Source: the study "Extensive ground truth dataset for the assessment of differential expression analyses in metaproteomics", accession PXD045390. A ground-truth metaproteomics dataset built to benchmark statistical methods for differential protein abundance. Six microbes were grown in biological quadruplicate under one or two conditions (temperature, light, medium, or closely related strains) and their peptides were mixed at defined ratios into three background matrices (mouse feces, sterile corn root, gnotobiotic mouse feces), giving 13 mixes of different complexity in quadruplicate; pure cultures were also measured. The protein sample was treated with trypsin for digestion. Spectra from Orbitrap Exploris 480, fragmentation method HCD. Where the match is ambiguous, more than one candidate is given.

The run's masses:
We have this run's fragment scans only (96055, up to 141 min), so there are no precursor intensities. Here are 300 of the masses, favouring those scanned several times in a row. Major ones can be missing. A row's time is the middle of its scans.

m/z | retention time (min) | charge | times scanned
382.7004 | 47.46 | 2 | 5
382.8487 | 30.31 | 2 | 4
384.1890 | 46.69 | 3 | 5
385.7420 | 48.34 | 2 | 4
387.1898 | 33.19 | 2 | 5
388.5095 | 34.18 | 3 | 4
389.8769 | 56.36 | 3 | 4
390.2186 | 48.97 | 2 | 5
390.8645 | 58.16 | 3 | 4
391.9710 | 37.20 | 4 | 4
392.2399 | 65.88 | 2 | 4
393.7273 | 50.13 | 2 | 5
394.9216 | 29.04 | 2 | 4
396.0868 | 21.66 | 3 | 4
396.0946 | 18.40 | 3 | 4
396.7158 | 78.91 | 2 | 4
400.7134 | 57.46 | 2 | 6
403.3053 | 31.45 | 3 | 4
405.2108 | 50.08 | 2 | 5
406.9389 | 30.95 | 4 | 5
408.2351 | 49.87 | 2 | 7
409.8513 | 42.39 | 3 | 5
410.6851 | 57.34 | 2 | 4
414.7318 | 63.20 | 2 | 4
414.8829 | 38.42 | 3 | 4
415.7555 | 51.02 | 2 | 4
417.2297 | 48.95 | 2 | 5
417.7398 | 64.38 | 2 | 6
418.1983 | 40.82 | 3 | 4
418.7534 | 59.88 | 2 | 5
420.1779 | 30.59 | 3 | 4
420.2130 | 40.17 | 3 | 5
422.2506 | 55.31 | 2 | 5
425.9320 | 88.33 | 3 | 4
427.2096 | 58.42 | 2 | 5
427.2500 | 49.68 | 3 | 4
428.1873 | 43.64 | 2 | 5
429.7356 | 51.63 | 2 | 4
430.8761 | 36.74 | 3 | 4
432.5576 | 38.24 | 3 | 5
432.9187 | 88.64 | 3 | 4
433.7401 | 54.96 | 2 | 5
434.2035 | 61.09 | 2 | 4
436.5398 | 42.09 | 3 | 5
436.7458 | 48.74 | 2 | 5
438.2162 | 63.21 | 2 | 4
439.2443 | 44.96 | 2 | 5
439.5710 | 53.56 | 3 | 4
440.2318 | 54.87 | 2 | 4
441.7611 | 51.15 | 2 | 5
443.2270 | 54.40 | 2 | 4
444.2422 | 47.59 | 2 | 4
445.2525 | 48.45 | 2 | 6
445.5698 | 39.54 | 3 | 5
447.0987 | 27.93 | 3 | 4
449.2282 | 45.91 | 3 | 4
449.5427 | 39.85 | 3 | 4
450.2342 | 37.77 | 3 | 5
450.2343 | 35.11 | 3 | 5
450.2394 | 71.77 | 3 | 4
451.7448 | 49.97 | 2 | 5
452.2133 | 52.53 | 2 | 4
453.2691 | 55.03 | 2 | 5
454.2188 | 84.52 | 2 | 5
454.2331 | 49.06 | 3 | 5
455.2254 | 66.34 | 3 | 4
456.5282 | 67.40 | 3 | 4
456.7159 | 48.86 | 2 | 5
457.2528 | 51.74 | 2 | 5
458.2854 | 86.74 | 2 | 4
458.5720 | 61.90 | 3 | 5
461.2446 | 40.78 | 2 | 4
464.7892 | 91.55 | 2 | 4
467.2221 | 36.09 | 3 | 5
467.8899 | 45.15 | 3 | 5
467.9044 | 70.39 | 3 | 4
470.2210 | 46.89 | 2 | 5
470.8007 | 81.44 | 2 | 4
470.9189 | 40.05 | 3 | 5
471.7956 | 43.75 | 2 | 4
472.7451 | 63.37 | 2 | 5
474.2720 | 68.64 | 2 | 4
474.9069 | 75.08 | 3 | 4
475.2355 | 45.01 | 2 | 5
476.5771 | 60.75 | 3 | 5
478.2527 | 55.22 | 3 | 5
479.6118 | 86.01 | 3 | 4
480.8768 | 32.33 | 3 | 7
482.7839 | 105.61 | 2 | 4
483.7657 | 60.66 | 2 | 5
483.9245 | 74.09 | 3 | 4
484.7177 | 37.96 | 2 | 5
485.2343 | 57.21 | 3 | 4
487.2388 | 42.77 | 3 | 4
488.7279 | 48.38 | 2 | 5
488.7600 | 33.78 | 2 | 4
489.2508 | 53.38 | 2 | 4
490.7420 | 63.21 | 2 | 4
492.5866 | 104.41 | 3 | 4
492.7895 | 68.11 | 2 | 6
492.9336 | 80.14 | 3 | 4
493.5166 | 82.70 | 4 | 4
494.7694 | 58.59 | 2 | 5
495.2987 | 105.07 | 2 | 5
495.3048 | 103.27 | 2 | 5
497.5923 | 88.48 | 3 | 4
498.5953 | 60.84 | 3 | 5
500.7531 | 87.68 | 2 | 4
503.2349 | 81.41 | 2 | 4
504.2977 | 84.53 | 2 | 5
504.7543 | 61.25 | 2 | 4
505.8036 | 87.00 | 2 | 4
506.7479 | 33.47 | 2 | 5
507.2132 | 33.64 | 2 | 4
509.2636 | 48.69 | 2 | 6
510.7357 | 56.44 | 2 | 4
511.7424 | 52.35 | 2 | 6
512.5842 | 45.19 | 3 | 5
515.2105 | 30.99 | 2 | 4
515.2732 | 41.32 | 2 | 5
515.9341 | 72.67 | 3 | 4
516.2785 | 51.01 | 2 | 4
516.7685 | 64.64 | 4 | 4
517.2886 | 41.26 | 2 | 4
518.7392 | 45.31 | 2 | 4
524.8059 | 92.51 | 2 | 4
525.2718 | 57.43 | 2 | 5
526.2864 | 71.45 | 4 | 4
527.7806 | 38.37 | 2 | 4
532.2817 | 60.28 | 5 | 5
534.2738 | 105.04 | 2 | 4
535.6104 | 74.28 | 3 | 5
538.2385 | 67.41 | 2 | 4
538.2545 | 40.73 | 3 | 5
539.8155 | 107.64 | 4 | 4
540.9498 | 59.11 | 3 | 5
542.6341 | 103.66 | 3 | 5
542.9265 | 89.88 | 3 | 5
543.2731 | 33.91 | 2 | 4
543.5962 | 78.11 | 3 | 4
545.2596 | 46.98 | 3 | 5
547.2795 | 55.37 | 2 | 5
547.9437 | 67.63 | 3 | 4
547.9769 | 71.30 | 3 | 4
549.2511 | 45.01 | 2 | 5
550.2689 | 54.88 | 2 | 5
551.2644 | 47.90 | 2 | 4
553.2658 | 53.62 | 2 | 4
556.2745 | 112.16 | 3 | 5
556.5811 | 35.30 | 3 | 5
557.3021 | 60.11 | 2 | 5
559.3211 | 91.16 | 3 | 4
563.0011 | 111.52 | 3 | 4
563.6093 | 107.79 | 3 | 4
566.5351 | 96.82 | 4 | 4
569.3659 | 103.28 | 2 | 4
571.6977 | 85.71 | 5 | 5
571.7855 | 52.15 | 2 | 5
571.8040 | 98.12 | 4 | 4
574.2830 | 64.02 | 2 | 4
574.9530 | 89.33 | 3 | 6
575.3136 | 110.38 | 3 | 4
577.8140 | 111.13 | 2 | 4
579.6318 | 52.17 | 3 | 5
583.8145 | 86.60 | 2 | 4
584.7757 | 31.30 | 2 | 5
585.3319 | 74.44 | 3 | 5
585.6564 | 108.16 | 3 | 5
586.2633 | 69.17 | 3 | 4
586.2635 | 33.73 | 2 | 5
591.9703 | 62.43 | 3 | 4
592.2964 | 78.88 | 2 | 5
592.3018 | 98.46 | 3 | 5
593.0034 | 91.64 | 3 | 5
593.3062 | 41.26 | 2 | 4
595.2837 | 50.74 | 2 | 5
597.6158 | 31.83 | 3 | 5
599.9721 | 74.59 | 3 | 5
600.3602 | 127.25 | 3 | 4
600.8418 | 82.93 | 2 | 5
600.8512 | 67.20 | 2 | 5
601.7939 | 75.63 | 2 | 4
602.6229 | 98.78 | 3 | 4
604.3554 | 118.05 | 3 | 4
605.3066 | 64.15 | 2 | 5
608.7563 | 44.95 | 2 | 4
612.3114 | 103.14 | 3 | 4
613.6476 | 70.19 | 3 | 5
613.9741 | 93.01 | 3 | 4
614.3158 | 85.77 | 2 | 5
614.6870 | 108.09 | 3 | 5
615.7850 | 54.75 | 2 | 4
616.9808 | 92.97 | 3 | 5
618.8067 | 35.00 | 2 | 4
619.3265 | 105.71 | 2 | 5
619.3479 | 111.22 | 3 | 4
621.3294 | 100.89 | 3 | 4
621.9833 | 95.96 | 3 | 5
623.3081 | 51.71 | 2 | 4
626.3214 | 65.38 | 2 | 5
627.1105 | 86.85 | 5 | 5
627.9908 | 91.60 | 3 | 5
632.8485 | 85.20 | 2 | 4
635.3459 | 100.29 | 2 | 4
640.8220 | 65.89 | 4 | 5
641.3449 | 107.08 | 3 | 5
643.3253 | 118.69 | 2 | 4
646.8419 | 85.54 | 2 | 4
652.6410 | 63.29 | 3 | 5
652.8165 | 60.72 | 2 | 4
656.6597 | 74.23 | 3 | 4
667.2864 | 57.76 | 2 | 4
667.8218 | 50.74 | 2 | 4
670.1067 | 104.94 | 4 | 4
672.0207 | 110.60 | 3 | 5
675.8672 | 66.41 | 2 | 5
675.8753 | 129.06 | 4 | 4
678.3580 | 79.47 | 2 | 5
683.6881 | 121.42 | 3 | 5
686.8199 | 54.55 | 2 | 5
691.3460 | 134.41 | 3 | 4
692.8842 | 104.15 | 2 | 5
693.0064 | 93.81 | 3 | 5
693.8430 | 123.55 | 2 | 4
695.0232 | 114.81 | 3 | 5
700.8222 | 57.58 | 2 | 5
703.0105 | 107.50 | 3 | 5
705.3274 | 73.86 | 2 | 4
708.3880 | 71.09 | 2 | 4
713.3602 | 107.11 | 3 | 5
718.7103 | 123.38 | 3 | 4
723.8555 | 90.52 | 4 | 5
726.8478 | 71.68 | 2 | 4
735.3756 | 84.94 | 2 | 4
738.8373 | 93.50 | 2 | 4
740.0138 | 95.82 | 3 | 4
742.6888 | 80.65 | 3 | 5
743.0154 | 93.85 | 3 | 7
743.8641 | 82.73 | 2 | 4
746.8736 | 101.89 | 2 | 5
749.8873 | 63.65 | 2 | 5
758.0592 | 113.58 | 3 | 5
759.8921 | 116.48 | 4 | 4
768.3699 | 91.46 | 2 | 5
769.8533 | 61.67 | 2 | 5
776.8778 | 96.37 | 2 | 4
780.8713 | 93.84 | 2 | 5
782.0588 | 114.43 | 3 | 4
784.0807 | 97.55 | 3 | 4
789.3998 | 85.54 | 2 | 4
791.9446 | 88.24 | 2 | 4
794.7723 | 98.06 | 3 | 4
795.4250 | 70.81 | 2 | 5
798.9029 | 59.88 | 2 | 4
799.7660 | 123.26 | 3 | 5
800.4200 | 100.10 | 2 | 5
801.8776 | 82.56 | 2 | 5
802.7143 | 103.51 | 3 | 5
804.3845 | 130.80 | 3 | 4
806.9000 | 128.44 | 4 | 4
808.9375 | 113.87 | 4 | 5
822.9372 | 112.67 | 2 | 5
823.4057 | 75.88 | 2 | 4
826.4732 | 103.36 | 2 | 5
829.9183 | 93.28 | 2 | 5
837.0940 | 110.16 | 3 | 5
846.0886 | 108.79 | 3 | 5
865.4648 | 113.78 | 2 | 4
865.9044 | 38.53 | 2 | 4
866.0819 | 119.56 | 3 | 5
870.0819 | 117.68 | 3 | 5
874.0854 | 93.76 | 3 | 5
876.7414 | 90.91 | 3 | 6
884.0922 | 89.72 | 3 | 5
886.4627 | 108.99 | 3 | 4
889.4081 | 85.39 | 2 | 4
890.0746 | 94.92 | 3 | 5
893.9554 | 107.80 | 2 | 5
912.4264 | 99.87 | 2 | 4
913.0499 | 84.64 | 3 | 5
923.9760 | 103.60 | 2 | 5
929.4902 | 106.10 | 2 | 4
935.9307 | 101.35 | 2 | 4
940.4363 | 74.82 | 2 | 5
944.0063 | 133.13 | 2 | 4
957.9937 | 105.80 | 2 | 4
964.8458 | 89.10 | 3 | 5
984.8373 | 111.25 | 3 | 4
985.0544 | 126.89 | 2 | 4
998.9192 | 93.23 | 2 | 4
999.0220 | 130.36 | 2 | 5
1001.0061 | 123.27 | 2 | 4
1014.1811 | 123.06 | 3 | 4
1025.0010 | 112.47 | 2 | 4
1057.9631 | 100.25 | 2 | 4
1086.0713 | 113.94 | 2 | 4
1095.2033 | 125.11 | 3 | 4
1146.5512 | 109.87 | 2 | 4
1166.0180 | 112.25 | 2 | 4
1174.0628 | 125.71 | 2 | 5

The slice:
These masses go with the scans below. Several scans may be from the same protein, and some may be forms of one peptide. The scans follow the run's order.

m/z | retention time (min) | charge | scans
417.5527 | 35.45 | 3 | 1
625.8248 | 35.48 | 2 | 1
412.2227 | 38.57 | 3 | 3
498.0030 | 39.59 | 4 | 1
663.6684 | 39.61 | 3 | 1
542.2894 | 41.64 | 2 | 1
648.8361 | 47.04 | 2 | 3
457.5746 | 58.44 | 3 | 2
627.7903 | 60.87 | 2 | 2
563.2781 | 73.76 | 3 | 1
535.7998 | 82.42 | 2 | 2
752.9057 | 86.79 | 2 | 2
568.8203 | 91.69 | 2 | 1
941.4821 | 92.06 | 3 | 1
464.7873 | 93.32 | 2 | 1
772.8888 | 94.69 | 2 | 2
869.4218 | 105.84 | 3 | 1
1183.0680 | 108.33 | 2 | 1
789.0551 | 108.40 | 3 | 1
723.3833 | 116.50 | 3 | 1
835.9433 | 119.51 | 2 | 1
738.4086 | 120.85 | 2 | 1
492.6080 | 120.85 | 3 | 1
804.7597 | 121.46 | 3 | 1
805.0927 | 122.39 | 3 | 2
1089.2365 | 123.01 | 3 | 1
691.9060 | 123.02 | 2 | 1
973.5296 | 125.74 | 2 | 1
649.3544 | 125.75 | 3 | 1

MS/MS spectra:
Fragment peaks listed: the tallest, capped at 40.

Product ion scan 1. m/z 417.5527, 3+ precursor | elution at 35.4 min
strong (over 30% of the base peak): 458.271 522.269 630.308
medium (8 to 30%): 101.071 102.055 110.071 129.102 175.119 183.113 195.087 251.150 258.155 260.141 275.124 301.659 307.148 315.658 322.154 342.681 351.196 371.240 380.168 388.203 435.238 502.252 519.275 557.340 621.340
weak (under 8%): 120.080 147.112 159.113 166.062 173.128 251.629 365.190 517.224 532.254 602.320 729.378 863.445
Peptide call: LHHGGQVSLM(+15.99)R
Estimated probability: 99%
Alternatives: none found
Protein: Dihydroorotase (pyrC2, Q1MIH7, Rhizobium johnstonii)
Interpreted peaks: 522.269 y_4, 458.271 y_4-CH4SO, 630.308 b_6, 435.238 y_3, 315.658 b_6++, 110.071 immonium H, 621.340 y_5, 322.154 y_2, 557.340 y_5-CH4SO, 371.240 y_3-CH4SO, 101.071 immonium Q, 251.150 b_2, 380.168 int(HGGQ), 175.119 y_1, 258.155 y_2-CH4SO, 275.124 int(HH), 195.087 int(HG), 502.252 b_5, 388.203 b_3, 307.148 b_6-NH3++, 365.190 b_7++, 729.378 b_7, 863.445 y_8, 251.629 b_5++

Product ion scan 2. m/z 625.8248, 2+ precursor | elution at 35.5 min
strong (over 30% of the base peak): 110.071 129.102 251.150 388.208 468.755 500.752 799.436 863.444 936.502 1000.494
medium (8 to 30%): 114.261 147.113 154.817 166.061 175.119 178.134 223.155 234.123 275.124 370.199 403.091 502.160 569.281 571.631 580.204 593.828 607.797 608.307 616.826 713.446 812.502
Same neutral mass as scan 1, in a different charge state and at about the same time. The peaks in common include scan 1's b_2, b_3, y_1 and y_8.
Peptide call: LHHGGQVSLM(+15.99)R
Estimated probability: 90%
Alternatives: none found
Protein: Dihydroorotase (pyrC2, Q1MIH7, Rhizobium johnstonii)
Interpreted peaks: 251.150 b_2, 863.444 y_8, 1000.494 y_9, 500.752 y_9++, 110.071 immonium H, 936.502 y_9-CH4SO, 799.436 y_8-CH4SO, 468.755 y_9-CH4SO++, 388.208 b_3, 569.281 y_10++, 593.828 precursor-CH4SO++, 370.199 b_3-H2O, 223.155 a_2, 175.119 y_1, 275.124 int(HH)

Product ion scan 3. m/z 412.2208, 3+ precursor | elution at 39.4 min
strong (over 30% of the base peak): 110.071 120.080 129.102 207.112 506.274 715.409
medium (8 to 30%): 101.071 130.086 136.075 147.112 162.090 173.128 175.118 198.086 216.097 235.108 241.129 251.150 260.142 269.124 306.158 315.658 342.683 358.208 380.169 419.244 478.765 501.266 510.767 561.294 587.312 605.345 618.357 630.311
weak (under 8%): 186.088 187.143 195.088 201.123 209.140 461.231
Against scan 1, the neutral mass is about 16.00 Da lighter. The peaks in common include that scan's b_2, b_6, b_6++ and y_1. Moved by the same mass: that scan's y_2 to 306.158, y_3 to 419.244, y_4 to 506.274, y_5 to 605.345.
Peptide call: LHHGGQVSLMR
Estimated probability: 99%
Alternatives: none found
Protein: Dihydroorotase (pyrC2, Q1MIH7, Rhizobium johnstonii)
Interpreted peaks: 506.274 y_4, 110.071 immonium H, 630.311 b_6, 175.118 y_1, 315.658 b_6++, 419.244 y_3, 605.345 y_5, 306.158 y_2, 101.071 immonium Q, 380.169 int(HGGQ), 251.150 b_2

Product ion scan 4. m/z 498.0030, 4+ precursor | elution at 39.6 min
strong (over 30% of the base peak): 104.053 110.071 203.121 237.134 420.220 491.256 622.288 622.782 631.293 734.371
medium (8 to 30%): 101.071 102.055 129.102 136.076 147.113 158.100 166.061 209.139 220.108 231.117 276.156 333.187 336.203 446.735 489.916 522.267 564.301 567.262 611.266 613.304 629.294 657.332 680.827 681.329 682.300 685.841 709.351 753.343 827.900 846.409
Peptide call: VHVGEPGGEHRETIASASR
Estimated probability: 99%
Alternatives: none found
Protein: Dihydroorotase (pyrC2, Q1MIH7, Rhizobium johnstonii)
Interpreted peaks: 237.134 b_2, 734.371 y_14++, 491.256 y_5, 420.220 y_4, 110.071 immonium H, 685.841 y_13++, 522.267 b_5, 102.055 immonium E, 336.203 b_3, 209.139 a_2, 564.301 y_10++, 489.916 y_14+++, 657.332 y_12++, 333.187 y_3

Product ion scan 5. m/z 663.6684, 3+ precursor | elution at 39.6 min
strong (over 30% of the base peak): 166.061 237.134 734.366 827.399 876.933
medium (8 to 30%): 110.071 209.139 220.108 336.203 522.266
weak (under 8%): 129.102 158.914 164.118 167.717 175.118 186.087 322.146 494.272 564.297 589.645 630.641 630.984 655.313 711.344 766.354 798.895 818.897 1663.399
Same neutral mass as scan 4, at another charge and at about the same time. Shared peaks include that scan's b_2, b_3, b_5, y_10++ and y_14++.
Peptide call: VHVGEPGGEHRETIASASR
Estimated probability: 90%
Alternatives: none found
Protein: Dihydroorotase (pyrC2, Q1MIH7, Rhizobium johnstonii)
Interpreted peaks: 237.134 b_2, 876.933 y_17++, 827.399 y_16++, 734.366 y_14++, 336.203 b_3, 209.139 a_2, 110.071 immonium H, 522.266 b_5, 564.297 y_10++, 175.118 y_1, 798.895 y_15++, 630.641 y_18+++, 494.272 a_5

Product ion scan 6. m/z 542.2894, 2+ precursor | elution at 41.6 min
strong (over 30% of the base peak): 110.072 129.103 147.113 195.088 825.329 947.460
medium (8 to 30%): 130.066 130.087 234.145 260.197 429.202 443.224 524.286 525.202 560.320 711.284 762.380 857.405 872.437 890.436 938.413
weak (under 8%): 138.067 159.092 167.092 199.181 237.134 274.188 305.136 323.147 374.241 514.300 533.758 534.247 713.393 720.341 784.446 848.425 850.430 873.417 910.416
Peptide call: LLHEEIDSK
Estimated probability: 99%
Alternatives: none found
Protein: Cationic transport protein (RL0964, Q1MKP3, Rhizobium johnstonii)
Interpreted peaks: 110.072 immonium H, 129.103 y_1-H2O, 147.113 y_1, 130.087 y_1-NH3, 234.145 y_2, 429.202 y_7++, 857.405 y_7, 720.341 y_6, 199.181 a_2, 850.430 b_7
Another precursor seems to contribute: HGQSDWNLK (2+), giving 195.088 b_2, 260.197 y_2, 323.147 b_3, 374.241 y_3, 525.202 b_5, 560.320 y_4, 711.284 b_6, 762.380 y_6, 825.329 b_7, 890.436 y_7, 938.413 b_8, 947.460 y_8

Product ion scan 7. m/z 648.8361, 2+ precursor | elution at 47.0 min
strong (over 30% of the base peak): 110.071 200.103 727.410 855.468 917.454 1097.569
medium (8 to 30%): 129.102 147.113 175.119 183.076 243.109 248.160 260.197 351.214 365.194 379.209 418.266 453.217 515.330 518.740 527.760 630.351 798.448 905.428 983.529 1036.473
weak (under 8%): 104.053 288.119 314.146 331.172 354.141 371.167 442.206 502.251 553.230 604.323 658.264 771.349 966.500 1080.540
Peptide call: AQNQGAPDGAVIR
Estimated probability: 99%
Alternatives: none found
Protein: Dihydroorotase (pyrC2, Q1MIH7, Rhizobium johnstonii)
Interpreted peaks: 727.410 y_7, 855.468 y_9, 1097.569 y_11, 200.103 b_2, 983.529 y_10, 515.330 y_5, 798.448 y_8, 243.109 int(QN), 183.076 b_2-NH3, 630.351 y_6, 175.119 y_1, 314.146 b_3, 371.167 int(QNQ), 966.500 y_10-NH3, 442.206 b_4, 1080.540 y_11-NH3

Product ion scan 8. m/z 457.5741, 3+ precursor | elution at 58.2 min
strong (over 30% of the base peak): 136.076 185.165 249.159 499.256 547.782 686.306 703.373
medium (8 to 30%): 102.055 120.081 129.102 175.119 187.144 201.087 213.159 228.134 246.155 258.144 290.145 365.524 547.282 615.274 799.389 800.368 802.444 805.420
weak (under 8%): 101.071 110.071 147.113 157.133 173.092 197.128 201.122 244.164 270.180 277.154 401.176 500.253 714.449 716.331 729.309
Peptide call: LYPPLRPEDDR
Estimated probability: 70%
Alternatives: anything else (30%)
Protein: Dihydroorotase (pyrC2, Q1MIH7, Rhizobium johnstonii), if the peptide is right
Interpreted peaks: 547.782 y_9++, 136.076 immonium Y, 249.159 a_2, 499.256 y_8++, 175.119 y_1, 290.145 y_2, 365.524 y_9+++, 102.055 immonium E, 277.154 b_2

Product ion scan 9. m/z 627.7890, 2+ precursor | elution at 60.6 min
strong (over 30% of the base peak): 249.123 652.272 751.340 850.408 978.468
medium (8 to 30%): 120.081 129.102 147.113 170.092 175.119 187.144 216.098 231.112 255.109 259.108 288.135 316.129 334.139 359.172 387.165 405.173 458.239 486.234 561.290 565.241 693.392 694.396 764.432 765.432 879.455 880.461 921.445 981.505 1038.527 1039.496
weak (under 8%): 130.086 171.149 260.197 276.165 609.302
Peptide call: EFGAVVSC(+57.02)ETR
Estimated probability: 90%
Alternatives: none found
Protein: Dihydroorotase (pyrC2, Q1MIH7, Rhizobium johnstonii)
Interpreted peaks: 751.340 y_6, 652.272 y_5, 850.408 y_7, 978.468 y_9, 249.123 a_2, 387.165 b_4-H2O, 259.108 b_2-H2O, 316.129 b_3-H2O, 175.119 y_1, 120.081 immonium F, 334.139 b_3, 405.173 b_4, 565.241 y_4, 921.445 y_8, 486.234 b_5-H2O, 276.165 y_2
Another precursor seems to contribute: GGTGTDAFNTAIK (2+), giving 147.113 y_1, 216.098 b_3, 260.197 y_2, 693.392 y_6, 764.432 y_7, 879.455 y_8

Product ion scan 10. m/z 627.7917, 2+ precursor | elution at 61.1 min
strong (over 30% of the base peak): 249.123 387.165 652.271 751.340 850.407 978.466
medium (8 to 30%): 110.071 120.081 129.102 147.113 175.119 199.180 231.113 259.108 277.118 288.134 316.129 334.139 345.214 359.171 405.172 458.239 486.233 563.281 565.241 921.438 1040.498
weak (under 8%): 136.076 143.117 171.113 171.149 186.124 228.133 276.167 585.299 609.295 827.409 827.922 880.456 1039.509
The same precursor as scan 9 and at about the same time. The peaks in common include scan 9's y_1, y_2, y_4, y_5, y_6, y_7, y_8 and y_9.
Peptide call: EFGAVVSC(+57.02)ETR
Estimated probability: 99%
Alternatives: none found
Protein: Dihydroorotase (pyrC2, Q1MIH7, Rhizobium johnstonii)
Interpreted peaks: 751.340 y_6, 652.271 y_5, 850.407 y_7, 978.466 y_9, 249.123 a_2, 387.165 b_4-H2O, 316.129 b_3-H2O, 259.108 b_2-H2O, 120.081 immonium F, 175.119 y_1, 486.233 b_5-H2O, 334.139 b_3, 921.438 y_8, 405.172 b_4, 565.241 y_4, 277.118 b_2, 228.133 int(GAV), 143.117 int(AV-CO), 585.299 b_6-H2O, 276.167 y_2, 171.113 int(AV)

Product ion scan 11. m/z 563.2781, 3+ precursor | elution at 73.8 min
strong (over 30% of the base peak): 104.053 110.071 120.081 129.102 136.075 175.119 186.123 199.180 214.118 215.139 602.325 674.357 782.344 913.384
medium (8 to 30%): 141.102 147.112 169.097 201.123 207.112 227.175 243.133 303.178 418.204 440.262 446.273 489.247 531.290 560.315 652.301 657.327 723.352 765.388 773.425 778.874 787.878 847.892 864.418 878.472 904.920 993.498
Peptide call: LETVDHDIYALQDR
Estimated probability: 99%
Alternatives: none found
Protein: Cationic transport protein (RL0964, Q1MKP3, Rhizobium johnstonii)
Interpreted peaks: 215.139 a_2, 175.119 y_1, 136.075 immonium Y, 110.071 immonium H, 602.325 y_5, 723.352 y_12++, 243.133 b_2, 765.388 y_6, 993.498 y_8, 418.204 y_3, 531.290 y_4, 878.472 y_7, 787.878 y_13++, 778.874 y_13-H2O++
Another precursor seems to contribute: YREFADMVNNSALR (3+), giving 446.273 y_4, 560.315 y_5, 674.357 y_6, 773.425 y_7, 782.344 b_6, 913.384 b_7

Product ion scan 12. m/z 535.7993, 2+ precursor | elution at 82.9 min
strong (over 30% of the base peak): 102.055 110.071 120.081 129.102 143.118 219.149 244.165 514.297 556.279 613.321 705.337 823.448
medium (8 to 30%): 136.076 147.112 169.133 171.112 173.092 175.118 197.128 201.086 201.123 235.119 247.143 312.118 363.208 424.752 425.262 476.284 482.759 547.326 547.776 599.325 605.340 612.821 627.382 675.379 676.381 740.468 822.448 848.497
Peptide call: EAELIPLER with an M+1 precursor
Estimated probability: 99%
Alternatives: none found
Protein: Dihydroorotase (pyrC2, Q1MIH7, Rhizobium johnstonii)
Interpreted peaks: 514.297 y_4, 102.055 a_1, 173.092 a_2, 627.382 y_5, 175.118 y_1, 201.086 b_2, 740.468 y_6, 312.118 b_3-H2O

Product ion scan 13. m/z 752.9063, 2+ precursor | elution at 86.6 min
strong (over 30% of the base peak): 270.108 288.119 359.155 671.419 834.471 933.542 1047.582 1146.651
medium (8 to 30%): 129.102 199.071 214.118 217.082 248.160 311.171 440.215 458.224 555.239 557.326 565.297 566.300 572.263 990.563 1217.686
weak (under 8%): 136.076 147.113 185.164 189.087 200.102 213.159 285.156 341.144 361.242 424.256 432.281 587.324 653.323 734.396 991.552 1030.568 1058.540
Peptide call: DTAAVNVYPAAAITK
Estimated probability: 80%
Alternatives: DTAAVNVYPAAALTK (20%)
Protein: Dihydroorotase (pyrC2, Q1MIH7, Rhizobium johnstonii)
Interpreted peaks (first sequence): 1047.582 y_10, 359.155 b_4, 834.471 y_8, 288.119 b_3, 270.108 b_3-H2O, 1146.651 y_11, 933.542 y_9, 458.224 b_5, 199.071 b_2-H2O, 217.082 b_2, 572.263 b_6, 555.239 b_6-NH3, 214.118 int(VN), 1217.686 y_12, 129.102 y_1-H2O, 557.326 y_6-NH3, 311.171 int(PAAA), 440.215 b_5-H2O, 248.160 y_2, 147.113 y_1, 341.144 b_4-H2O, 189.087 a_2, 424.256 int(PAAAI), 432.281 y_4, 285.156 int(AVN), 136.076 immonium Y, 653.323 b_7-H2O, 361.242 y_3

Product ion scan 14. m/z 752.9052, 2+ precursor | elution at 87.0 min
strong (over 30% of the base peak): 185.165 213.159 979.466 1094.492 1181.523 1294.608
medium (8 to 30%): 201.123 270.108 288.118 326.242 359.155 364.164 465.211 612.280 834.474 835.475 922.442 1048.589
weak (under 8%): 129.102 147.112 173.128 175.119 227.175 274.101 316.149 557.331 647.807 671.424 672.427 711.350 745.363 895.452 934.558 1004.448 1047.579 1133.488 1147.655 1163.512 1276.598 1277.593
Peptide call: DTAAVNVYPAAAITK
Estimated probability: 70%
Alternatives: DTAAVNVYPAAALTK (15%)
Protein: Dihydroorotase (pyrC2, Q1MIH7, Rhizobium johnstonii)
Interpreted peaks (first sequence): 359.155 b_4, 270.108 b_3-H2O, 834.474 y_8, 288.118 b_3, 147.112 y_1, 129.102 y_1-H2O, 557.331 y_6-NH3, 1047.579 y_10
Another precursor seems to contribute: VILSDGPNVFTGC(+57.02)K (2+), giving 213.159 b_2, 326.242 b_3, 364.164 y_3, 465.211 y_4, 612.280 y_5, 711.350 y_6, 922.442 y_8, 979.466 y_9, 1094.492 y_10, 1181.523 y_11, 1294.608 y_12

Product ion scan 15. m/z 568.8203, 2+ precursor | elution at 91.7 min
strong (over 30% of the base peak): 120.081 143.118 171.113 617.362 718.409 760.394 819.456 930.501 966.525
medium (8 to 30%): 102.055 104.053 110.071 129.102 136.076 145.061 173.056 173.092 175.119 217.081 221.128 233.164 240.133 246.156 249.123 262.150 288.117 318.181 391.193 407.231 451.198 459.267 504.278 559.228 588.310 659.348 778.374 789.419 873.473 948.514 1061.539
Peptide call: AVFTTLLESR
Estimated probability: 99%
Alternatives: none found
Protein: Indoleacetamide hydrolase (pRL110427, Q1M5V9, Rhizobium johnstonii)
Interpreted peaks: 120.081 immonium F, 143.118 a_2, 966.525 y_8, 718.409 y_6, 819.456 y_7, 171.113 b_2, 617.362 y_5, 504.278 y_4, 175.119 y_1, 102.055 immonium E, 221.128 int(FT-CO), 262.150 y_2, 249.123 int(FT), 391.193 y_3, 217.081 int(ES), 948.514 y_8-H2O, 318.181 b_3
Another precursor seems to contribute: DGLTDAFHGYHMGITAENVAR (4+), giving 173.056 b_2, 246.156 y_2, 459.267 y_4, 588.310 y_5, 659.348 y_6, 760.394 y_7, 873.473 y_8, 930.501 y_9, 1061.539 y_10

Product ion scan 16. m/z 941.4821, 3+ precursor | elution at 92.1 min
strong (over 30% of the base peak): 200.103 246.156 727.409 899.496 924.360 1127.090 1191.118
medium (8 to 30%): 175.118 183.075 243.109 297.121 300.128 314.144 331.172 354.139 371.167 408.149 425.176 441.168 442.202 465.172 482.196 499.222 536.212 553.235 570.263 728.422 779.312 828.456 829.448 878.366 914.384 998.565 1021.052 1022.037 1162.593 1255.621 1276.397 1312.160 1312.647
Against scan 7, the neutral mass is about 1525.77 Da heavier. Recurring here: that scan's b_2, b_3, b_4 and y_1.
Peptide call: AQNQGAPDGAVIRDC(+57.02)TGLVATPGLVDAR
Estimated probability: 90%
Alternatives: none found
Protein: Dihydroorotase (pyrC2, Q1MIH7, Rhizobium johnstonii)
Interpreted peaks: 1127.090 y_22++, 200.103 b_2, 246.156 y_2, 727.409 y_7, 899.496 y_9, 1191.118 y_24++, 998.565 y_10, 570.263 b_6, 553.235 b_6-NH3, 243.109 int(QN), 828.456 y_8, 1021.052 y_20++, 371.167 int(QNQ), 183.075 b_2-NH3, 314.144 b_3, 300.128 int(NQG), 482.196 b_5-NH3, 1312.160 y_26++, 442.202 b_4, 1162.593 y_23++, 499.222 b_5, 175.118 y_1, 297.121 b_3-NH3, 425.176 b_4-NH3

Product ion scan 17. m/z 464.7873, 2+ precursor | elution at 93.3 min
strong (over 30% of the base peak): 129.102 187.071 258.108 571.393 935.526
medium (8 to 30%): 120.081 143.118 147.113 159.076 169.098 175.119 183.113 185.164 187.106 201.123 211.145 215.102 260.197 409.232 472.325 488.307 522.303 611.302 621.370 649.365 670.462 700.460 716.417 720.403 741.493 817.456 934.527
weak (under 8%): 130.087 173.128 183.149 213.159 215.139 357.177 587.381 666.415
Peptide call: DAAVVALLR with an M+1 precursor
Estimated probability: 99%
Alternatives: none found
Protein: Indoleacetamide hydrolase (pRL110427, Q1M5V9, Rhizobium johnstonii)
Interpreted peaks: 571.393 y_5, 258.108 b_3, 187.071 b_2, 159.076 a_2, 670.462 y_6, 472.325 y_4, 741.493 y_7, 175.119 y_1, 357.177 b_4

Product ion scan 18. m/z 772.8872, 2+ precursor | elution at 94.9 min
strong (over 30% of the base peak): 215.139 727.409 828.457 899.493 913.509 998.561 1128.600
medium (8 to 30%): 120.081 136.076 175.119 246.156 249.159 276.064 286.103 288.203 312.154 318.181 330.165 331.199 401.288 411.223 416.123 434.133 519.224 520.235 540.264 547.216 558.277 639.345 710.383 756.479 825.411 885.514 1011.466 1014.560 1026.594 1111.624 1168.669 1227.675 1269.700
Compared with scan 16, this peptide measures about 1277.66 Da lighter. Shared peaks include that scan's y_1, y_2, y_7, y_8, y_9 and y_10.
Peptide call: DC(+57.02)TGLVATPGLVDAR
Estimated probability: 99%
Alternatives: none found
Protein: Dihydroorotase (pyrC2, Q1MIH7, Rhizobium johnstonii)
Interpreted peaks: 899.493 y_9, 998.561 y_10, 727.409 y_7, 828.457 y_8, 547.216 b_5, 246.156 y_2, 1168.669 y_12, 175.119 y_1, 519.224 a_5, 434.133 b_4, 416.123 b_4-H2O, 710.383 y_7-NH3, 276.064 b_2
Another precursor seems to contribute: FGIVNEEQQVILR (2+), giving 288.203 y_2, 318.181 b_3, 401.288 y_3, 885.514 y_7, 1014.560 y_8, 1128.600 y_9, 1227.675 y_10

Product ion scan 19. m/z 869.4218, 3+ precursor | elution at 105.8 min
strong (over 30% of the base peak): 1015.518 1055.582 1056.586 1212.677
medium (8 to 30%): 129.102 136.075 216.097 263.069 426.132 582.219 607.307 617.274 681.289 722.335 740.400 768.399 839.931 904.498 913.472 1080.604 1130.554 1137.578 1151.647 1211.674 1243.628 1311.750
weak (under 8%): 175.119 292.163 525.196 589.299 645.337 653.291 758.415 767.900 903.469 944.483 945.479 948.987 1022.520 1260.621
Peptide call: TNMSEFAFSGLGINPHYGTPVNPR
Estimated probability: 90%
Alternatives: none found
Protein: Indoleacetamide hydrolase (pRL110427, Q1M5V9, Rhizobium johnstonii)
Interpreted peaks: 1130.554 y_21++, 216.097 b_2, 136.075 immonium Y, 1137.578 y_10, 839.931 y_16++, 740.400 y_7, 913.472 y_17++, 768.399 y_14++ iso1, 1022.520 y_19++, 948.987 y_18++, 767.900 y_14++, 903.469 y_8, 175.119 y_1
Another precursor seems to contribute: DM(+15.99)YVGVPTVIGAGGVER (2+), giving 263.069 b_2, 426.132 b_3, 525.196 b_4, 582.219 b_5, 681.289 b_6, 758.415 y_8, 1055.582 y_11, 1211.674 y_13

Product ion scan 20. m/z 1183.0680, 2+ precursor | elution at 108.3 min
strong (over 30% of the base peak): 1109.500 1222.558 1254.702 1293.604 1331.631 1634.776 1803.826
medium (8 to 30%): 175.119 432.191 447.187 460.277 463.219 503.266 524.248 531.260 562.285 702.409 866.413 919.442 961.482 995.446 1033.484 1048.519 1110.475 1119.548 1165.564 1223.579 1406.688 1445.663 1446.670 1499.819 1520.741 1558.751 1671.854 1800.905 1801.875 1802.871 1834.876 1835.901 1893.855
Peptide call: VTC(+57.02)GISINNLALNENDIGEYR
Estimated probability: 90%
Alternatives: none found
Protein: Dihydroorotase (pyrC2, Q1MIH7, Rhizobium johnstonii)
Interpreted peaks: 1293.604 y_11, 1634.776 y_14, 1109.500 y_9, 1222.558 y_10, 1834.876 y_16, 463.219 int(IGEY), 524.248 y_4, 531.260 b_5, 995.446 y_8, 1520.741 y_13, 866.413 y_7, 175.119 y_1, 503.266 a_5, 1406.688 y_12, 432.191 int(TC(+57.02)GI)

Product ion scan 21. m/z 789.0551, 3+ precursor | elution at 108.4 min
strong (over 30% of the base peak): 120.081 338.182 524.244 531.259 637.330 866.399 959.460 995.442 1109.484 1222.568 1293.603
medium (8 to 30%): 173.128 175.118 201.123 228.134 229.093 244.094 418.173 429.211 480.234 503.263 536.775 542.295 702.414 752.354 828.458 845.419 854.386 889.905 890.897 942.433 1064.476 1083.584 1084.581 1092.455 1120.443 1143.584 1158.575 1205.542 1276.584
The same neutral mass as scan 20, at another charge and at about the same time. The peaks in common include scan 20's b_5, y_1, y_4, y_7, y_8, y_9, y_10 and y_11.
Peptide call: VTC(+57.02)GISINNLALNENDIGEYR
Estimated probability: 99%
Alternatives: none found
Protein: Dihydroorotase (pyrC2, Q1MIH7, Rhizobium johnstonii)
Interpreted peaks: 1109.484 y_9, 524.244 y_4, 1222.568 y_10, 866.399 y_7, 1293.603 y_11, 959.460 b_9, 995.442 y_8, 637.330 y_5, 531.259 b_5, 338.182 y_2, 201.123 b_2, 1092.455 y_9-NH3, 752.354 y_6, 175.118 y_1, 1205.542 y_10-NH3, 173.128 a_2, 228.134 int(IN), 1276.584 y_11-NH3, 429.211 int(SINN), 418.173 b_4, 942.433 b_9-NH3, 229.093 int(NN), 503.263 a_5, 1143.584 b_11, 845.419 b_8, 244.094 int(NE)

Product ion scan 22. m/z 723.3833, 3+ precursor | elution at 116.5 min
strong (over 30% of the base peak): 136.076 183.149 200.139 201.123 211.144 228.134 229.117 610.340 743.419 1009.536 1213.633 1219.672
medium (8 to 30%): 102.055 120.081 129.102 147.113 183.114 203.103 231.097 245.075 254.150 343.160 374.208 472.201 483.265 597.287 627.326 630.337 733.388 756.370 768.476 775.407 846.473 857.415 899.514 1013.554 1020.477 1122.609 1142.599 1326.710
Peptide call: NLDEVGTIIAENGVIFAAGHK
Estimated probability: 99%
Alternatives: none found
Protein: Dihydroorotase (pyrC2, Q1MIH7, Rhizobium johnstonii)
Interpreted peaks: 200.139 a_2, 1009.536 b_10-NH3, 1213.633 y_12, 228.134 b_2, 201.123 int(LD-CO), 743.419 y_7, 229.117 int(LD), 1326.710 y_13, 1013.554 y_10, 630.337 y_6, 1142.599 y_11, 899.514 y_9, 120.081 immonium F, 472.201 b_4, 102.055 immonium E, 343.160 b_3, 147.113 y_1, 245.075 int(DE), 129.102 y_1-H2O, 483.265 y_5
Another precursor seems to contribute: TELSYDVQDVYTEYAFAR (3+), giving 231.097 b_2, 627.326 y_5, 756.370 y_6, 857.415 y_7, 1020.477 y_8

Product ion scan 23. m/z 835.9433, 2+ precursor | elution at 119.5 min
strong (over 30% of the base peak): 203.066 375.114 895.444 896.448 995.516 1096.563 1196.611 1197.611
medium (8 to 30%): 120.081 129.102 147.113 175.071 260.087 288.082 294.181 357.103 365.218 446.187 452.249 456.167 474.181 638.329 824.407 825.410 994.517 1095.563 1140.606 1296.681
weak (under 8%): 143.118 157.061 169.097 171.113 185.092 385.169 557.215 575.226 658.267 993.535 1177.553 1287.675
Peptide call: VPALLDTLDGLTEDAK
Estimated probability: 55%
Alternatives: KKWVFSGTLDNTFK (5%); anything else (40%)
Protein: Cationic transport protein (RL0964, Q1MKP3, Rhizobium johnstonii), if the peptide is right
Interpreted peaks (first sequence): 129.102 y_1-H2O, 147.113 y_1, 1177.553 y_11
Another precursor seems to contribute: SDGDVTTVAWWSAFK (2+), giving 203.066 b_2, 260.087 b_3, 294.181 y_2, 365.218 y_3, 375.114 b_4, 452.249 y_4, 474.181 b_5, 638.329 y_5, 824.407 y_6, 895.444 y_7, 994.517 y_8, 1095.563 y_9, 1196.611 y_10

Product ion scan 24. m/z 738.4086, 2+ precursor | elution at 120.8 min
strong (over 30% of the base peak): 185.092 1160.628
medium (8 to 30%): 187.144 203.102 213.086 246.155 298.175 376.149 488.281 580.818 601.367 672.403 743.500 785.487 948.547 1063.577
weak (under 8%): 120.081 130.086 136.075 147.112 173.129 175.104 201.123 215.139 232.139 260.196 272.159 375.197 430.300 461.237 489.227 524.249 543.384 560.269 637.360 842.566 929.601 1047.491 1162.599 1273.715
Peptide call: TTLPDYLAILEAR
Estimated probability: 99%
Alternatives: none found
Protein: Indoleacetamide hydrolase (pRL110427, Q1M5V9, Rhizobium johnstonii)
Interpreted peaks: 1160.628 y_10, 185.092 b_2-H2O, 672.403 y_6, 298.175 b_3-H2O, 203.102 b_2, 580.818 y_10++, 785.487 y_7, 948.547 y_8, 1063.577 y_9, 601.367 y_5, 213.086 int(PD), 488.281 y_4, 376.149 int(PDY), 246.155 y_2, 1273.715 y_11, 175.104 a_2, 560.269 int(PDYLA), 637.360 y_11++, 136.075 immonium Y, 375.197 y_3
Another precursor seems to contribute: TIGYLYNSGEANSVSLLAVLK (3+), giving 147.112 y_1, 215.139 b_2, 260.196 y_2, 272.159 b_3, 430.300 y_4, 543.384 y_5, 743.500 y_7, 842.566 y_8, 929.601 y_9

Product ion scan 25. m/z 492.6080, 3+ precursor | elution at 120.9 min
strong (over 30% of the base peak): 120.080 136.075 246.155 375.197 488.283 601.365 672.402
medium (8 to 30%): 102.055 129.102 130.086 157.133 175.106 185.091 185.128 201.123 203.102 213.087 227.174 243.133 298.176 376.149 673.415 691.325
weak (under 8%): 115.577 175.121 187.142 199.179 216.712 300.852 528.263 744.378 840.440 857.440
The same neutral mass as scan 24, in a different charge state and at about the same time. The peaks in common include scan 24's b_2, y_2, y_3, y_4, y_5 and y_6.
Peptide call: TTLPDYLAILEAR
Estimated probability: 99%
Alternatives: none found
Protein: Indoleacetamide hydrolase (pRL110427, Q1M5V9, Rhizobium johnstonii)
Interpreted peaks: 488.283 y_4, 672.402 y_6, 601.365 y_5, 136.075 immonium Y, 375.197 y_3, 246.155 y_2, 691.325 b_6, 376.149 int(PDY), 157.133 int(LA-CO), 213.087 int(PD), 298.176 b_3-H2O, 185.128 int(LA), 203.102 b_2, 185.091 b_2-H2O, 243.133 int(LE), 102.055 immonium E, 227.174 int(IL), 175.106 a_2, 857.440 b_8-H2O, 199.179 int(IL-CO), 175.121 y_1, 528.263 b_5

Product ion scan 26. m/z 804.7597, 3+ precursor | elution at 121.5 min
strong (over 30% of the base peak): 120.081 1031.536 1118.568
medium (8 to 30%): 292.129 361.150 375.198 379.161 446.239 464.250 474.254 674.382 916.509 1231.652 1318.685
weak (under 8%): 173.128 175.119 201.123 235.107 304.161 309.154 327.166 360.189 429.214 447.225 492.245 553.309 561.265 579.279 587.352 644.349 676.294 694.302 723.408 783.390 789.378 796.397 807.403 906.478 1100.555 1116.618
Peptide call: TVPTAIEEAALAEPLVYINGGQR
Estimated probability: 90%
Alternatives: none found
Protein: Cys-tRNA(Pro)/Cys-tRNA(Cys) deacylase (RL0289, Q1MMM3, Rhizobium johnstonii)
Interpreted peaks: 807.403 y_7, 173.128 a_2, 1116.618 y_10, 201.123 b_2, 175.119 y_1, 906.478 y_8, 644.349 y_6
Another precursor seems to contribute: SGFSLSDLESIVAER (2+), giving 292.129 b_3, 304.161 y_2, 375.198 y_3, 379.161 b_4, 492.245 b_5, 579.279 b_6, 587.352 y_5, 674.382 y_6, 694.302 b_7, 916.509 y_8, 1031.536 y_9, 1118.568 y_10, 1231.652 y_11, 1318.685 y_12

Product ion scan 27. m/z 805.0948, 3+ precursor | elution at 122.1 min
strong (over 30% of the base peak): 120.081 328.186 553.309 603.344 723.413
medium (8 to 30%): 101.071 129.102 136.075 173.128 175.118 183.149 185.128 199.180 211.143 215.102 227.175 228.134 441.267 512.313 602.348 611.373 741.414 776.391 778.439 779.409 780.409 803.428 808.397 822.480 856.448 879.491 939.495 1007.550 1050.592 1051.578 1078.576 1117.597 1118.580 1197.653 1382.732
Peptide call: TVPTAIEEAALAEPLVYIN(+0.98)GGQR
Estimated probability: 25%
Alternatives: anything else (75%)
Protein: Cys-tRNA(Pro)/Cys-tRNA(Cys) deacylase (RL0289, Q1MMM3, Rhizobium johnstonii), if the peptide is right
Interpreted peaks: 1078.576 b_11-H2O, 101.071 immonium Q, 175.118 y_1, 1117.597 y_10, 136.075 immonium Y, 808.397 y_7, 173.128 a_2

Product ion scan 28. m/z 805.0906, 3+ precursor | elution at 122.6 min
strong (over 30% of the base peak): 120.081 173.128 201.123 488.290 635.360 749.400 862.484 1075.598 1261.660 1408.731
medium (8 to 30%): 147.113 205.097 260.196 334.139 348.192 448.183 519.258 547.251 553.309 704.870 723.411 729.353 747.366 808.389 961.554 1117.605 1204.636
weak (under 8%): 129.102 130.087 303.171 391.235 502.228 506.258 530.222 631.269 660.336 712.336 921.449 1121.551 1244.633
Peptide call: not identified

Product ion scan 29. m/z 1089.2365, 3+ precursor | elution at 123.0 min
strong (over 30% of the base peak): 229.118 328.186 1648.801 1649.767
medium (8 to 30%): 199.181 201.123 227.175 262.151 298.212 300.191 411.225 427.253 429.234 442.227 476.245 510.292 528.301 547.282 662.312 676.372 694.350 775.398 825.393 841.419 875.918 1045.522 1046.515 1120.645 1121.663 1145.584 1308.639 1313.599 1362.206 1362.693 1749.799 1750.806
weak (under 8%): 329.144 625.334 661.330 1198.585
Peptide call: LLAFPTVAHVAPPIGPLEQDDELFFATNNK with an M+1 precursor
Estimated probability: 45%
Alternatives: LIAFPTVAHVAPPIGPLEQDDELFFATNNK with an M+1 precursor (45%)
Protein: Indoleacetamide hydrolase (pRL110427, Q1M5V9, Rhizobium johnstonii)
Interpreted peaks (first sequence): 1120.645 b_11, 298.212 b_3, 227.175 b_2, 694.350 y_6, 476.245 y_4, 841.419 y_7, 199.181 a_2, 547.282 y_5, 1313.599 y_11

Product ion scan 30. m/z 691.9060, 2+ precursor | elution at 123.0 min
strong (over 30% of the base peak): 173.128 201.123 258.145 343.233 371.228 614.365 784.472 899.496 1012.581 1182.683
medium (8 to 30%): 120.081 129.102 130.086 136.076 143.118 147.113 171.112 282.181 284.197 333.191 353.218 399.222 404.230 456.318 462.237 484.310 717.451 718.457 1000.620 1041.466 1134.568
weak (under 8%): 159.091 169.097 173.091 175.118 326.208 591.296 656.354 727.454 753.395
Peptide call: SLGLLDGIPIAWK
Estimated probability: 99%
Alternatives: none found
Protein: Indoleacetamide hydrolase (pRL110427, Q1M5V9, Rhizobium johnstonii)
Interpreted peaks: 614.365 y_5, 258.145 b_3, 173.128 a_2, 1012.581 y_9, 899.496 y_8, 201.123 b_2, 784.472 y_7, 1182.683 y_11, 343.233 a_4, 371.228 b_4, 143.118 int(LG-CO), 404.230 y_3, 147.113 y_1, 171.112 int(LG), 353.218 b_4-H2O, 333.191 y_2, 129.102 y_1-H2O, 399.222 int(GLLD), 284.197 int(LGL), 282.181 int(PIA), 456.318 a_5, 484.310 b_5, 130.086 y_1-NH3, 727.454 y_6, 656.354 b_7, 159.091 immonium W

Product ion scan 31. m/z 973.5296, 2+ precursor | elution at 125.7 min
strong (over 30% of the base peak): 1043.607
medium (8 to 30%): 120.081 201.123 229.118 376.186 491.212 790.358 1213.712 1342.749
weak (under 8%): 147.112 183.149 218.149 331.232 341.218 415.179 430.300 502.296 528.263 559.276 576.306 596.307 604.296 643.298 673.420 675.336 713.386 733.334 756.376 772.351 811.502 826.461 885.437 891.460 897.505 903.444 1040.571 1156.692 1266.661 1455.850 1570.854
Peptide call: DLFDIEGLPTTAGSVVLAK
Estimated probability: 99%
Alternatives: none found
Protein: Indoleacetamide hydrolase (pRL110427, Q1M5V9, Rhizobium johnstonii)
Interpreted peaks: 1043.607 y_11, 1213.712 y_13, 491.212 b_4, 1342.749 y_14, 790.358 b_7, 229.118 b_2, 120.081 immonium F, 376.186 b_3, 201.123 a_2, 903.444 b_8, 604.296 b_5, 1156.692 y_12, 415.179 int(DIEG), 673.420 y_7, 772.351 b_7-H2O, 1455.850 y_15, 733.334 b_6, 331.232 y_3, 147.112 y_1, 885.437 b_8-H2O, 1570.854 y_16, 430.300 y_4, 218.149 y_2
Another precursor seems to contribute: TGPIPDGSIIIAEFENPEGGDPLVLNQK (3+), giving 502.296 y_4, 811.502 y_7, 1040.571 y_10, 1266.661 y_12

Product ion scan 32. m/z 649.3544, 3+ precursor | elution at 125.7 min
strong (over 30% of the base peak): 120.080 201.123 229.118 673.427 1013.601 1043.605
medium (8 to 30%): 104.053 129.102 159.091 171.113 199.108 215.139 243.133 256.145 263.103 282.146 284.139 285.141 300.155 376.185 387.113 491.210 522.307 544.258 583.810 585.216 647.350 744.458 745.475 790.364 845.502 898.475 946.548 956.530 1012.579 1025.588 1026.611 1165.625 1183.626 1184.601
The same neutral mass as scan 31, in a different charge state and at about the same time. Shared peaks include that scan's b_2, b_3, b_4, b_7, y_7 and y_11.
Peptide call: DLFDIEGLPTTAGSVVLAK
Estimated probability: 99%
Alternatives: none found
Protein: Indoleacetamide hydrolase (pRL110427, Q1M5V9, Rhizobium johnstonii)
Interpreted peaks: 120.080 immonium F, 201.123 a_2, 229.118 b_2, 673.427 y_7, 1043.605 y_11, 845.502 y_9, 744.458 y_8, 790.364 b_7, 491.210 b_4, 522.307 y_11++, 171.113 int(GL), 1025.588 y_11-H2O, 215.139 int(IE-CO), 263.103 int(FD), 300.155 int(IEG), 376.185 b_3, 282.146 int(IEG-H2O), 243.133 int(IE), 199.108 int(PT), 129.102 y_1-H2O, 946.548 y_10

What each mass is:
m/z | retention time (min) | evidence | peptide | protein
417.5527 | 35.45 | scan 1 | LHHGGQVSLM(+15.99)R | pyrC2
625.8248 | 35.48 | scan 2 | LHHGGQVSLM(+15.99)R | pyrC2
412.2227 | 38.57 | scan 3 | LHHGGQVSLMR | pyrC2
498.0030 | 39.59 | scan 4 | VHVGEPGGEHRETIASASR | pyrC2
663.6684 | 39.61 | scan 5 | VHVGEPGGEHRETIASASR | pyrC2
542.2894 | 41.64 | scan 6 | LLHEEIDSK | Cationic transport protein (Q1MKP3)
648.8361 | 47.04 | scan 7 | AQNQGAPDGAVIR | pyrC2
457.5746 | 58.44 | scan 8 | LYPPLRPEDDR (uncertain) | pyrC2, if the peptide is right
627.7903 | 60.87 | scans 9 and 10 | EFGAVVSC(+57.02)ETR | pyrC2
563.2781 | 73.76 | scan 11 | LETVDHDIYALQDR | Cationic transport protein (Q1MKP3)
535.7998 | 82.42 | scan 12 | EAELIPLER with an M+1 precursor | pyrC2
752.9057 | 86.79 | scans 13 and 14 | DTAAVNVYPAAAITK (I or L uncertain) | pyrC2
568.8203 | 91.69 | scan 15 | AVFTTLLESR | Indoleacetamide hydrolase (Q1M5V9)
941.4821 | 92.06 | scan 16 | AQNQGAPDGAVIRDC(+57.02)TGLVATPGLVDAR | pyrC2
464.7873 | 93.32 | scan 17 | DAAVVALLR with an M+1 precursor | Indoleacetamide hydrolase (Q1M5V9)
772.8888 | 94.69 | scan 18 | DC(+57.02)TGLVATPGLVDAR | pyrC2
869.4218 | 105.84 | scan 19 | TNMSEFAFSGLGINPHYGTPVNPR | Indoleacetamide hydrolase (Q1M5V9)
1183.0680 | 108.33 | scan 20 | VTC(+57.02)GISINNLALNENDIGEYR | pyrC2
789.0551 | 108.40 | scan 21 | VTC(+57.02)GISINNLALNENDIGEYR | pyrC2
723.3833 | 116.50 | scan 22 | NLDEVGTIIAENGVIFAAGHK | pyrC2
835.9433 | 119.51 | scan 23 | VPALLDTLDGLTEDAK (uncertain) | Cationic transport protein (Q1MKP3), if the peptide is right
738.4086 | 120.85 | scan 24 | TTLPDYLAILEAR | Indoleacetamide hydrolase (Q1M5V9)
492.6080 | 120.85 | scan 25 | TTLPDYLAILEAR | Indoleacetamide hydrolase (Q1M5V9)
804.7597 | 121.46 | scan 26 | TVPTAIEEAALAEPLVYINGGQR | Cys-tRNA(Pro)/Cys-tRNA(Cys) deacylase (Q1MMM3)
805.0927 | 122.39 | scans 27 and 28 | TVPTAIEEAALAEPLVYIN(+0.98)GGQR (only a guess) | Cys-tRNA(Pro)/Cys-tRNA(Cys) deacylase (Q1MMM3), if the peptide is right
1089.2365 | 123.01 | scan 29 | LLAFPTVAHVAPPIGPLEQDDELFFATNNK with an M+1 precursor (I or L uncertain) | Indoleacetamide hydrolase (Q1M5V9)
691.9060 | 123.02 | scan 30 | SLGLLDGIPIAWK | Indoleacetamide hydrolase (Q1M5V9)
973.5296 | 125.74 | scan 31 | DLFDIEGLPTTAGSVVLAK | Indoleacetamide hydrolase (Q1M5V9)
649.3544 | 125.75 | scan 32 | DLFDIEGLPTTAGSVVLAK | Indoleacetamide hydrolase (Q1M5V9)

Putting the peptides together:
- Scans 1, 2, 3, 4, 5, 7, 9, 10, 12, 13, 14, 16, 18, 20, 21 and 22: 10 peptides of Dihydroorotase (pyrC2, Q1MIH7, Rhizobium johnstonii). These scans cover residues 18-85, 120-134, 177-187, 214-222, 258-278 and 344-354 of its 429 residues. Scan 8 may belong here too.
- Scans 6 and 11: 2 peptides of Cationic transport protein (RL0964, Q1MKP3, Rhizobium johnstonii). These scans cover residues 265-278 and 281-289 of its 358 residues. Scan 23 may belong here too.
- Scans 15, 17, 19, 24, 25, 29, 30, 31 and 32: 7 peptides of Indoleacetamide hydrolase (pRL110427, Q1M5V9, Rhizobium johnstonii). These scans cover residues 42-51, 68-99, 106-114, 124-147, 341-353 and 368-397 of its 456 residues.